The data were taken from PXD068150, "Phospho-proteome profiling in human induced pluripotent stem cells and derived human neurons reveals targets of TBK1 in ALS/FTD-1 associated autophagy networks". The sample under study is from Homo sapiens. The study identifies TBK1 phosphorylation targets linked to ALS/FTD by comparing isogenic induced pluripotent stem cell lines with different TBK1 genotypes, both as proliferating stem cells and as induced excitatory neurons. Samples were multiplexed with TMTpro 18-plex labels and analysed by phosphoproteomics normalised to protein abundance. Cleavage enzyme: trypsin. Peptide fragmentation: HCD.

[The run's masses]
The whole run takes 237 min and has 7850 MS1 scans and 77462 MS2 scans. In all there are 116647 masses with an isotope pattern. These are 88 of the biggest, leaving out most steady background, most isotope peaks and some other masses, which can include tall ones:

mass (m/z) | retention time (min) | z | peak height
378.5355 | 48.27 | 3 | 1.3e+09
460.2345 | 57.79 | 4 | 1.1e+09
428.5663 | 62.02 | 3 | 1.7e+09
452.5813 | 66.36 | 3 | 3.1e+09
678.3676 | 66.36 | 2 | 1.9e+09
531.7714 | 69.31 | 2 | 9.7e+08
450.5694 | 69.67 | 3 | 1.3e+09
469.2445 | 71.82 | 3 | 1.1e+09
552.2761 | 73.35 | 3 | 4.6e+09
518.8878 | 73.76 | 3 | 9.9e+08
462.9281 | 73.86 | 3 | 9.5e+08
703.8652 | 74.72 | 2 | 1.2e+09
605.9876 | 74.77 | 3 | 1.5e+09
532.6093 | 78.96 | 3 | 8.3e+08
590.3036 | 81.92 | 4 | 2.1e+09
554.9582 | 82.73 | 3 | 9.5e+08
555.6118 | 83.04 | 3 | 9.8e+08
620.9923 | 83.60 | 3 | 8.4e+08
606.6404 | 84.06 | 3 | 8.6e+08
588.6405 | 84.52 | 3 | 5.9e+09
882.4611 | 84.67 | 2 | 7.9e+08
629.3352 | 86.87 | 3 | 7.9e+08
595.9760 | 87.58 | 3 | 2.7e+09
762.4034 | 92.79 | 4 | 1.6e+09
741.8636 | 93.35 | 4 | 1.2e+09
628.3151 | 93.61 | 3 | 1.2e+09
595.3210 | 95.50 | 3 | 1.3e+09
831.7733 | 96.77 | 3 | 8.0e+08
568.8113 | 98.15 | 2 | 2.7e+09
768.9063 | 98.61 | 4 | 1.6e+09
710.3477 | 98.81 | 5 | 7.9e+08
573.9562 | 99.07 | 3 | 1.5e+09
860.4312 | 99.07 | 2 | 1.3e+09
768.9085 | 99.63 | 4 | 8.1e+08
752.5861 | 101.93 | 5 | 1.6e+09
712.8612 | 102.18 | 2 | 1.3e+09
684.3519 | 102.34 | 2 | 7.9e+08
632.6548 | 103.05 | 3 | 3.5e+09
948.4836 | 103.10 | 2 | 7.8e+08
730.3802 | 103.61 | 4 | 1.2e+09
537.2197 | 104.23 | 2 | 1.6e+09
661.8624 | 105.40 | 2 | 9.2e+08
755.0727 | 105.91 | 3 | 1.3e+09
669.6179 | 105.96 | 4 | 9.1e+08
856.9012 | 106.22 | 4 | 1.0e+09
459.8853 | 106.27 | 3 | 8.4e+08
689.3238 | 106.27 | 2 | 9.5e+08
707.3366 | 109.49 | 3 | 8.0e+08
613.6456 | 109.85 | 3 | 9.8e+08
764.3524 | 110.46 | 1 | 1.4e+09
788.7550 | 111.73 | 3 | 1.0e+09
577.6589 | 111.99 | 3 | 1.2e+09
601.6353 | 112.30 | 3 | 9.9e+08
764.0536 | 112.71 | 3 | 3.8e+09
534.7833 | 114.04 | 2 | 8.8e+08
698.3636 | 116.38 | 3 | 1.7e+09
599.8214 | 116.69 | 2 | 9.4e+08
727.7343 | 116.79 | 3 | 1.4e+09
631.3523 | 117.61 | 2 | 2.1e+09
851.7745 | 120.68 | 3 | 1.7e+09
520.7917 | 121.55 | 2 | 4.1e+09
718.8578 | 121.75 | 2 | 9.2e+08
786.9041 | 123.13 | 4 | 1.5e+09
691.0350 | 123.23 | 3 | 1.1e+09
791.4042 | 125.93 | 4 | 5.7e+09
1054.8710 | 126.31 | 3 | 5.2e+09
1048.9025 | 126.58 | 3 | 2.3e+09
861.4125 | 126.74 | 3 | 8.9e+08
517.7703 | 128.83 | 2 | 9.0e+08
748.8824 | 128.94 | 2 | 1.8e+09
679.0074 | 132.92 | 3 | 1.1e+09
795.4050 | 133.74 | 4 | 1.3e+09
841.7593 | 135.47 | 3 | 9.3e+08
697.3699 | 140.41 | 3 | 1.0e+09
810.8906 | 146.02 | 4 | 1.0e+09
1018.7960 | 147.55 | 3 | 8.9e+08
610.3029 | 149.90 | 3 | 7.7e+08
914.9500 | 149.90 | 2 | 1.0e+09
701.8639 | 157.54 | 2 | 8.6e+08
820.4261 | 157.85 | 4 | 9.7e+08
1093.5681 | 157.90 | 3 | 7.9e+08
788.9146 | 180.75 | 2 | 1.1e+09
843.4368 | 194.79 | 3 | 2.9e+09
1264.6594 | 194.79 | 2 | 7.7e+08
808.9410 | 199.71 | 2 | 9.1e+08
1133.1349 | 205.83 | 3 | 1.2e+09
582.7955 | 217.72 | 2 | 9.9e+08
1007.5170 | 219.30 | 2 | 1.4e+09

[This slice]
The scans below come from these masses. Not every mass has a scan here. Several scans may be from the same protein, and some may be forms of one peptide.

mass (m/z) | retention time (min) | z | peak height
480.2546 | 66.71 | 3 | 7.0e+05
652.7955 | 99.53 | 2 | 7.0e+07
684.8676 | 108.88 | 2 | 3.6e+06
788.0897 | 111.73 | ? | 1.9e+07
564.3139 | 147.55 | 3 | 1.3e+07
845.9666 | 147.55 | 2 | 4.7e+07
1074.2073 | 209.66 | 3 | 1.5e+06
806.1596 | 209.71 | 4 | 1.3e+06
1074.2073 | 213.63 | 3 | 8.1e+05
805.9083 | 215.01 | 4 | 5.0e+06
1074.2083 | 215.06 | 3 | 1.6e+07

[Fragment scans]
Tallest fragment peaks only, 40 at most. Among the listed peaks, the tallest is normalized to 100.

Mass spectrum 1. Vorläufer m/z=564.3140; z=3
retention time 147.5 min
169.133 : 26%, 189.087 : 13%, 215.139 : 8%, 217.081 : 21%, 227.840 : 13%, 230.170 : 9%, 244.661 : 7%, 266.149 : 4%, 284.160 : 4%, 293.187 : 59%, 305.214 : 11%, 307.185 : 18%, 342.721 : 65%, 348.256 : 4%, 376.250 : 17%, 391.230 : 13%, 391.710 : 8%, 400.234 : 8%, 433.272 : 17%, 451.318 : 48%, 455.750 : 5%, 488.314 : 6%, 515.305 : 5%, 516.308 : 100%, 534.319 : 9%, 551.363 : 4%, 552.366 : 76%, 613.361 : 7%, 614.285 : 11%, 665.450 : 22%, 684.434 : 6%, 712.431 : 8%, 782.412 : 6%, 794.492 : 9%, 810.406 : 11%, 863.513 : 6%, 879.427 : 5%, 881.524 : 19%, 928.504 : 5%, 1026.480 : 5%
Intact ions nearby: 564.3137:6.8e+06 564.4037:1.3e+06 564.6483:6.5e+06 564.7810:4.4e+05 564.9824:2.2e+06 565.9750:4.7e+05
Peak assignments: internal SE-CO = 189.087 | internal LT = 215.139 | internal SE = 217.081 | internal PVS-H2O = 266.149 | internal PVS = 284.160 | tag ion = 305.214 | a1 = 348.256 | b1 = 376.250 | b2 = 433.272 | y1 = 451.318 | b3-H3PO4 = 516.308 | y2 = 552.366 | b4-H3PO4 = 613.361 | b3 = 614.285 | y3 = 665.450 | b5-H3PO4 = 712.431 | a5 = 782.412 | y4 = 794.492 | b5 = 810.406 | y5-H2O = 863.513 | b6-H2O = 879.427 | y5 = 881.524 | b7-H3PO4 = 928.504 | b7 = 1026.480
Peptide matches:
* (tmtpro)-AGT(ph)PVSELTK(tmtpro) [0.99]

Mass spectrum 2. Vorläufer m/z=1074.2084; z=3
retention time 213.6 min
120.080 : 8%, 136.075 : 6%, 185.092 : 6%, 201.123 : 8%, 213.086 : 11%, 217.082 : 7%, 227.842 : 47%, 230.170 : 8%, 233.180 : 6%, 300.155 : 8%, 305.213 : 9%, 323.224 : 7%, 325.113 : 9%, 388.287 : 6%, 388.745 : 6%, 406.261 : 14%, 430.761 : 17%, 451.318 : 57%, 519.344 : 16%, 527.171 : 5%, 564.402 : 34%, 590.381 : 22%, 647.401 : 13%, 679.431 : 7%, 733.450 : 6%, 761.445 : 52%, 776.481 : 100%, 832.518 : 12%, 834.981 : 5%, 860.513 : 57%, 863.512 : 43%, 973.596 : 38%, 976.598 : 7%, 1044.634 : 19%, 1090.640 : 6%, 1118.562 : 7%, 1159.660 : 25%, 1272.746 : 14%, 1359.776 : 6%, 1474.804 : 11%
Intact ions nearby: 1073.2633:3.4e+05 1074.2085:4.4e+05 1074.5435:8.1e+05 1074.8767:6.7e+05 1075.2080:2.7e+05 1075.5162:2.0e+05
Peak assignments: internal SP = 185.092 | internal LS = 201.123 | internal PD = 213.086 | internal SE = 217.082 | internal IAD = 300.155 | tag ion = 305.213 | y4^2 = 388.745 | b1 = 406.261 | y1 = 451.318 | b2 = 519.344 | y2 = 564.402 | b3 = 590.381 | b4 = 647.401 | y3 = 679.431 | a5 = 733.450 | b5 = 761.445 | y4 = 776.481 | a6 = 832.518 | b6 = 860.513 | y5 = 863.512 | b7 = 973.596 | y6 = 976.598 | b8 = 1044.634 | y7 = 1090.640 | b9 = 1159.660 | b10 = 1272.746 | b11 = 1359.776 | b12 = 1474.804
Peptide matches:
* (tmtpro)-TLAGNVIADLSDSS(ph)ADSENLSPDIK(tmtpro) [0.35]
* (tmtpro)-TLAGNVIADLSDSSADS(ph)ENLSPDIK(tmtpro) [0.30]
* (tmtpro)-TLAGNVIADLSDS(ph)SADSENLSPDIK(tmtpro) [0.30]

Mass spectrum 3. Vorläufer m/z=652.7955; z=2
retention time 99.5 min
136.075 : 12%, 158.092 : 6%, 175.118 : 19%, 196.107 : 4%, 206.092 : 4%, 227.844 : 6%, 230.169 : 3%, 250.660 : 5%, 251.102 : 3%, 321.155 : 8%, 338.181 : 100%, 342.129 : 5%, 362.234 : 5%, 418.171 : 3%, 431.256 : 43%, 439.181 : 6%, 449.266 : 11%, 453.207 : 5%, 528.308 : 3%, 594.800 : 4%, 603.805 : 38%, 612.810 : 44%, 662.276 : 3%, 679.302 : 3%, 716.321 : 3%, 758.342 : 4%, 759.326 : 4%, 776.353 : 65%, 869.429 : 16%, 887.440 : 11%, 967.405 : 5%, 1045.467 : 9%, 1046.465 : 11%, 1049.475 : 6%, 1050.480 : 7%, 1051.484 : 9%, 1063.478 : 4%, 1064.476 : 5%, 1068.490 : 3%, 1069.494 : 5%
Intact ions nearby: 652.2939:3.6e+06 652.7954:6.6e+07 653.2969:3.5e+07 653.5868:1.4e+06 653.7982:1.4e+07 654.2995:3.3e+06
Peak assignments: imm. Y = 136.075 | y1-NH3 = 158.092 | y1 = 175.118 | y2-NH3 = 321.155 | y2 = 338.181 | internal PED = 342.129 | b1 = 362.234 | b2-H3PO4 = 431.256 | internal PPED = 439.181 | y3 = 453.207 | b3-H3PO4 = 528.308 | precursor-H3PO4^2 = 603.805 | y5-NH3 = 662.276 | y5 = 679.302 | y6-H2O = 758.342 | y6-NH3 = 759.326 | y6 = 776.353 | b6-H3PO4 = 869.429 | b6 = 967.405
Peptide matches:
* (tmtpro)-GS(ph)PPEDYR [0.99]

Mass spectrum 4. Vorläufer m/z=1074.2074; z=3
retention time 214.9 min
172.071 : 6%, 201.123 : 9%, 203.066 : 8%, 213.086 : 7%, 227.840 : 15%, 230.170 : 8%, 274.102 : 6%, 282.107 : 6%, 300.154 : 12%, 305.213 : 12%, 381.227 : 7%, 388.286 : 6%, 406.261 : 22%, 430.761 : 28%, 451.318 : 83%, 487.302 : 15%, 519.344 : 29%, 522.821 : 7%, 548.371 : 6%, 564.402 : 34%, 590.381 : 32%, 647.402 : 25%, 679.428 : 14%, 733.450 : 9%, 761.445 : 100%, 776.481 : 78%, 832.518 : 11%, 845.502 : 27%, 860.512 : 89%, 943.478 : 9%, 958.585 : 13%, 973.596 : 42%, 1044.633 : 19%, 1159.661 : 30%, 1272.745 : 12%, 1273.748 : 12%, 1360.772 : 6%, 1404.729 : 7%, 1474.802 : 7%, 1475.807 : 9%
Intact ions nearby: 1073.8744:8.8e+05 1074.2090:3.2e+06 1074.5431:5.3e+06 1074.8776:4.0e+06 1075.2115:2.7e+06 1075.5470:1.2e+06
Peak assignments: internal GN = 172.071 | internal LS = 201.123 | internal SD = 203.066 | internal PD = 213.086 | internal SAD = 274.102 | internal IAD = 300.154 | tag ion = 305.213 | b1 = 406.261 | y1 = 451.318 | b2 = 519.344 | y2 = 564.402 | b3 = 590.381 | b4 = 647.402 | y3 = 679.428 | a5 = 733.450 | b5 = 761.445 | y4 = 776.481 | a6 = 832.518 | y5-H3PO4 = 845.502 | b6 = 860.512 | y5 = 943.478 | y6-H3PO4 = 958.585 | b7 = 973.596 | b8 = 1044.633 | b9 = 1159.661 | b10 = 1272.745 | b10 isotope = 1273.748 | b12 = 1474.802 | b12 isotope = 1475.807
Peptide matches:
* (tmtpro)-TLAGNVIADLSDSSADSENLS(ph)PDIK(tmtpro) [0.99]

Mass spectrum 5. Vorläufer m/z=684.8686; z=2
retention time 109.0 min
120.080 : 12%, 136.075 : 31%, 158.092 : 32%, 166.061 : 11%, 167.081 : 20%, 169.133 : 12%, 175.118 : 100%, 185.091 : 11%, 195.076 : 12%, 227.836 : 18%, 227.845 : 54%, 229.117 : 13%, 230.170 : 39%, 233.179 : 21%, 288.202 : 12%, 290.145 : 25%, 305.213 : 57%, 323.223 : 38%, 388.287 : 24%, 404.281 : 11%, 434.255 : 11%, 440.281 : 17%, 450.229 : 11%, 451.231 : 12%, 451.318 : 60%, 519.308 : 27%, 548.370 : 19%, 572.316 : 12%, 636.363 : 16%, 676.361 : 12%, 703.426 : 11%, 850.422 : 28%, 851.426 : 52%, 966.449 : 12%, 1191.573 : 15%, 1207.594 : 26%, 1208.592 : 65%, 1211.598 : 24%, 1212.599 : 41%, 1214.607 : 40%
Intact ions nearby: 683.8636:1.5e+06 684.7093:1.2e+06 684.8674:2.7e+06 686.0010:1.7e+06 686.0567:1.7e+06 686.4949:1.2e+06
Peak assignments: y1-NH3 = 158.092 | y1 = 175.118 | tag ion = 305.213 | b1 = 404.281 | y4 = 450.229 | b2 = 519.308 | b4 = 703.426 | y8 = 850.422
Peptide matches:
* (tmtpro)-VDLASETSSR [0.99]

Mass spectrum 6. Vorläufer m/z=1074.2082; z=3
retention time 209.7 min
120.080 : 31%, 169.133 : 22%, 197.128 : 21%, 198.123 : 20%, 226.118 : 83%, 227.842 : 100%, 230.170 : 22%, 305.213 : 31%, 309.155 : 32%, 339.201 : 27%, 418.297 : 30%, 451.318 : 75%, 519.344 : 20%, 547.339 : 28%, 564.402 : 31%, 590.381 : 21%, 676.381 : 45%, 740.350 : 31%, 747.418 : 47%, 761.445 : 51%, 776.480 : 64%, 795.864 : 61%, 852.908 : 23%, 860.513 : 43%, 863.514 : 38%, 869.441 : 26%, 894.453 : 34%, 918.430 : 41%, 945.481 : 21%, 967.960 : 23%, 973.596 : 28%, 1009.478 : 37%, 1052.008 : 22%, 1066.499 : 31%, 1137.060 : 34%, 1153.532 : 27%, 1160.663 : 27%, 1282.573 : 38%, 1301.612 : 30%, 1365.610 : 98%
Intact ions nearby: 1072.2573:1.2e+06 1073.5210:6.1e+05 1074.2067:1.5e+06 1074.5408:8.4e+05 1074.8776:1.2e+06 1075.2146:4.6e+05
Peak assignments: tag ion = 305.213 | y1 = 451.318 | b2 = 519.344 | y2 = 564.402 | b3 = 590.381 | b5 = 761.445 | y4 = 776.480 | b6 = 860.513 | y5 = 863.514 | b7 = 973.596
Peptide matches:
* (tmtpro)-TLAGNVIADLS(ph)DSSADSENLSPDIK(tmtpro) [0.25]
* (tmtpro)-TLAGNVIADLSDSSADS(ph)ENLSPDIK(tmtpro) [0.20]
* (tmtpro)-TLAGNVIADLSDS(ph)SADSENLSPDIK(tmtpro) [0.20]
* (tmtpro)-TLAGNVIADLSDSS(ph)ADSENLSPDIK(tmtpro) [0.20]

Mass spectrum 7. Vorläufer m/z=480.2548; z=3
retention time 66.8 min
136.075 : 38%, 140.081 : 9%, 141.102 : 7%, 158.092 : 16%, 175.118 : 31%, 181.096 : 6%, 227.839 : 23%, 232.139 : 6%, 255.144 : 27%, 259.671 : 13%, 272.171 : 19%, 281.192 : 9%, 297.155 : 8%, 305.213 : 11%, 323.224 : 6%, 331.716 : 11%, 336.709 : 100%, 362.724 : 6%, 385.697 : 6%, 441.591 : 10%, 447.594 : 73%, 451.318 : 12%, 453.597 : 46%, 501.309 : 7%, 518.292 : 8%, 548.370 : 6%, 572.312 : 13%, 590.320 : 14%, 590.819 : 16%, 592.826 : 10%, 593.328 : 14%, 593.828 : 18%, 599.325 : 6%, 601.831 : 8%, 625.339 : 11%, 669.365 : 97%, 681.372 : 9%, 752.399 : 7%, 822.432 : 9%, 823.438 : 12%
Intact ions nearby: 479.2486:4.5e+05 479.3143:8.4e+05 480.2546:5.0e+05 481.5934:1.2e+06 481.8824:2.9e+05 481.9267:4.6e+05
Peak assignments: y1-NH3 = 158.092 | y1 = 175.118 | y2-NH3 = 255.144 | b2^2 = 259.671 | y2 = 272.171 | internal PAQ = 297.155 | tag ion = 305.213 | b4-H3PO4^2 = 336.709 | b4^2 = 385.697 | precursor-H3PO4^3 = 447.594 | b2-NH3 = 501.309 | y5 = 572.312 | y6 = 669.365 | y7-H3PO4 = 752.399 | y8-H3PO4 = 823.438
Peptide matches:
* (tmtpro)-GRAT(ph)PAQTPR [0.99]

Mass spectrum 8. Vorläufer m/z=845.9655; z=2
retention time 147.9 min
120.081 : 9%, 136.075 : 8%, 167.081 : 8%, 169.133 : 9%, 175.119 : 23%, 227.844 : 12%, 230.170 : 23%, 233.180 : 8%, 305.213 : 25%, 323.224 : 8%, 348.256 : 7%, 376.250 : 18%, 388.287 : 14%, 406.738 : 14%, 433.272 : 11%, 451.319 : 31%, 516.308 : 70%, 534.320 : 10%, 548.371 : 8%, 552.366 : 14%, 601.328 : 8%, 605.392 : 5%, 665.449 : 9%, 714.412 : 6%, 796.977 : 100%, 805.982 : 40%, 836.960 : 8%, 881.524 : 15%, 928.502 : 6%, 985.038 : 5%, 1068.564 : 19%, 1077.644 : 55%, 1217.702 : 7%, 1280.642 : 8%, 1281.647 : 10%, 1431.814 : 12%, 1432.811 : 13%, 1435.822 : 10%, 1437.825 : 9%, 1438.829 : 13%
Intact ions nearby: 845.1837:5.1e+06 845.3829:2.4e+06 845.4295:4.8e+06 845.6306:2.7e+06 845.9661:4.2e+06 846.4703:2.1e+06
The same neutral mass as scan 1, at another charge and at about the same time. Shared peaks include scan 1's b1, b2, y1, y2, y3 and y5.
Peak assignments: tag ion = 305.213 | a1 = 348.256 | b1 = 376.250 | b2 = 433.272 | y1 = 451.319 | b3-H3PO4 = 516.308 | y2 = 552.366 | y3 = 665.449 | precursor-H3PO4^2 = 796.977 | precursor-H2O^2 = 836.960 | y5 = 881.524 | b7-H3PO4 = 928.502 | y7 = 1077.644 | y9-H3PO4 = 1217.702
Peptide matches:
* (tmtpro)-AGT(ph)PVSELTK(tmtpro) [0.99]

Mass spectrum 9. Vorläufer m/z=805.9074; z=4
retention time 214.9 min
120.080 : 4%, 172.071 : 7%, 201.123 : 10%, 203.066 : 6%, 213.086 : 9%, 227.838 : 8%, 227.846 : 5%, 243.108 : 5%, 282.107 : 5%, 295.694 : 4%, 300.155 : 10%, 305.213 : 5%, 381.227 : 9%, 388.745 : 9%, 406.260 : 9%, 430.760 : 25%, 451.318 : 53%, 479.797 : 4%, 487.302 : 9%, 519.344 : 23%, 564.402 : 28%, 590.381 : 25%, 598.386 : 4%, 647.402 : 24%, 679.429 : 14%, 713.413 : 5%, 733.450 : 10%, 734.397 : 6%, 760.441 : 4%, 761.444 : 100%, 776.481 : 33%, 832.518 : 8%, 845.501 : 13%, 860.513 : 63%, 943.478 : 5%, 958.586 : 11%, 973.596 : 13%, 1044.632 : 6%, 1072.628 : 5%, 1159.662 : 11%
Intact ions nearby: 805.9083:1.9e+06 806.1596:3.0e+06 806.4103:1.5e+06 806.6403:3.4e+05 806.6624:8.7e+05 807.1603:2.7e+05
The same neutral mass as scan 4, at another charge and at about the same time. Shared peaks include scan 4's b7, b8, b9, y1, y2, y3, y4 and y5.
Peak assignments: internal GN = 172.071 | internal LS = 201.123 | internal SD = 203.066 | internal PD = 213.086 | internal AGN = 243.108 | internal IAD = 300.155 | tag ion = 305.213 | y4^2 = 388.745 | b1 = 406.260 | y1 = 451.318 | y6-H3PO4^2 = 479.797 | b2 = 519.344 | y2 = 564.402 | b3 = 590.381 | b4 = 647.402 | y3 = 679.429 | a5 = 733.450 | b5 = 761.444 | y4 = 776.481 | a6 = 832.518 | y5-H3PO4 = 845.501 | b6 = 860.513 | y5 = 943.478 | y6-H3PO4 = 958.586 | b7 = 973.596 | b8 = 1044.632 | y7-H3PO4 = 1072.628 | b9 = 1159.662
Peptide matches:
* (tmtpro)-TLAGNVIADLSDSSADSENLS(ph)PDIK(tmtpro) [0.99]

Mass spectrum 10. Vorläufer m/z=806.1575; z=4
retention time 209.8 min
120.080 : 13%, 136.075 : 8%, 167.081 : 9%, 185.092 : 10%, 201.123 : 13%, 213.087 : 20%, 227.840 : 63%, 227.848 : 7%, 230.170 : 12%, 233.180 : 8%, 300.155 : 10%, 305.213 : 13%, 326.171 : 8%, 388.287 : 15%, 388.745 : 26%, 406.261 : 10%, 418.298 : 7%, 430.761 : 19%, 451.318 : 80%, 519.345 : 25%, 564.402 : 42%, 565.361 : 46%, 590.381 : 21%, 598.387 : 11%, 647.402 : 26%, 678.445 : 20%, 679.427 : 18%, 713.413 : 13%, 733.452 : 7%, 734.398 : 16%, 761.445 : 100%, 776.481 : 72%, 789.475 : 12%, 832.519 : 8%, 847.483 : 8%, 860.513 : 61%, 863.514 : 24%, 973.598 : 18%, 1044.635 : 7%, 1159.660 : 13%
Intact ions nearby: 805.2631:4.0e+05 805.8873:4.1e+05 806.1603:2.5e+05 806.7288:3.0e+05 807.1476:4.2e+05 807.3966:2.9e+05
Peak assignments: internal SP-H2O = 167.081 | internal SP = 185.092 | internal LS = 201.123 | internal PD = 213.087 | internal IAD = 300.155 | tag ion = 305.213 | internal PDI = 326.171 | y4^2 = 388.745 | b1 = 406.261 | y1 = 451.318 | b2 = 519.345 | y2 = 564.402 | b3 = 590.381 | b4 = 647.402 | y3 = 679.427 | a5 = 733.452 | b5 = 761.445 | y4 = 776.481 | a6 = 832.519 | b6 = 860.513 | y5 = 863.514 | b7 = 973.598 | b8 = 1044.635 | b9 = 1159.660
Peptide matches:
* (tmtpro)-TLAGNVIADLS(ph)DSSADSENLSPDIK(tmtpro) via the M+1 peak [0.25]
* (tmtpro)-TLAGNVIADLSDS(ph)SADSENLSPDIK(tmtpro) via the M+1 peak [0.25]
* (tmtpro)-TLAGNVIADLSDSS(ph)ADSENLSPDIK(tmtpro) via the M+1 peak [0.25]
* (tmtpro)-TLAGNVIADLSDSSADS(ph)ENLSPDIK(tmtpro) via the M+1 peak [0.20]

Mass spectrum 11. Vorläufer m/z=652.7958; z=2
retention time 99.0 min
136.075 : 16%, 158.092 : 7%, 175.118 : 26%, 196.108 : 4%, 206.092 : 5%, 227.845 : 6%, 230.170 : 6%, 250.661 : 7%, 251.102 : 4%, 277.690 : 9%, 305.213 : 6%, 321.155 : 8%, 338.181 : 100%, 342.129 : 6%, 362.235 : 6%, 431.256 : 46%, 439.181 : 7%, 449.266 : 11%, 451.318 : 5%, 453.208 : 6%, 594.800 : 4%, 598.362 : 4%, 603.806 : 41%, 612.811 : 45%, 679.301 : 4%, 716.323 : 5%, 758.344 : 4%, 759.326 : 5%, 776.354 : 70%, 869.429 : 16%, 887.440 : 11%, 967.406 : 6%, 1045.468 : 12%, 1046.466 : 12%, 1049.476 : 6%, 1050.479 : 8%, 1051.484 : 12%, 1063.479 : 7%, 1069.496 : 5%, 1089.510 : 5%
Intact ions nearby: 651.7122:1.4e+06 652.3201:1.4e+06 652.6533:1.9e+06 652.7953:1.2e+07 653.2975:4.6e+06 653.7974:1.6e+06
The same precursor as scan 3. The peaks in common include scan 3's b1, b6, y1, y2, y3, y5 and y6.
Peak assignments: imm. Y = 136.075 | y1-NH3 = 158.092 | y1 = 175.118 | tag ion = 305.213 | y2-NH3 = 321.155 | y2 = 338.181 | internal PED = 342.129 | b1 = 362.235 | b2-H3PO4 = 431.256 | internal PPED = 439.181 | y3 = 453.208 | precursor-H3PO4^2 = 603.806 | y5 = 679.301 | y6-H2O = 758.344 | y6-NH3 = 759.326 | y6 = 776.354 | b6-H3PO4 = 869.429 | b6 = 967.406
Peptide matches:
* (tmtpro)-GS(ph)PPEDYR [0.99]

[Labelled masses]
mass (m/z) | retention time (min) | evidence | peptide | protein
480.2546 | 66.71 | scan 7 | (tmtpro)-GRAT(ph)PAQTPR | MCM4
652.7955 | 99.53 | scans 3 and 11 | (tmtpro)-GS(ph)PPEDYR | RBM34
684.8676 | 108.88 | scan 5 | (tmtpro)-VDLASETSSR | RBM34
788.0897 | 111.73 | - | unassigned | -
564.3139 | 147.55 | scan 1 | (tmtpro)-AGT(ph)PVSELTK(tmtpro) | N4BP1
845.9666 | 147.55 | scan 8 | (tmtpro)-AGT(ph)PVSELTK(tmtpro) | N4BP1
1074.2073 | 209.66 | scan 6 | (tmtpro)-TLAGNVIADLS(ph)DSSADSENLSPDIK(tmtpro) (site uncertain) | N4BP1
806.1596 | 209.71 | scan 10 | (tmtpro)-TLAGNVIADLS(ph)DSSADSENLSPDIK(tmtpro) via the M+1 peak (site uncertain) | N4BP1
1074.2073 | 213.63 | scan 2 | (tmtpro)-TLAGNVIADLSDSS(ph)ADSENLSPDIK(tmtpro) (site uncertain) | N4BP1
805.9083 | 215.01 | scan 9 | (tmtpro)-TLAGNVIADLSDSSADSENLS(ph)PDIK(tmtpro) | N4BP1
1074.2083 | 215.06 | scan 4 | (tmtpro)-TLAGNVIADLSDSSADSENLS(ph)PDIK(tmtpro) | N4BP1

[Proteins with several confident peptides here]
- Scans 1, 2, 4, 6, 8, 9 and 10: 2 peptides of NEDD4-binding protein 1 (N4BP1, O75113). These scans cover residues 240-249 and 315-339 of its 896 residues.
- Scans 3, 5 and 11: 2 peptides of RNA-binding protein 34 (RBM34, P42696). These scans cover residues 27-34 and 275-284 of its 430 residues.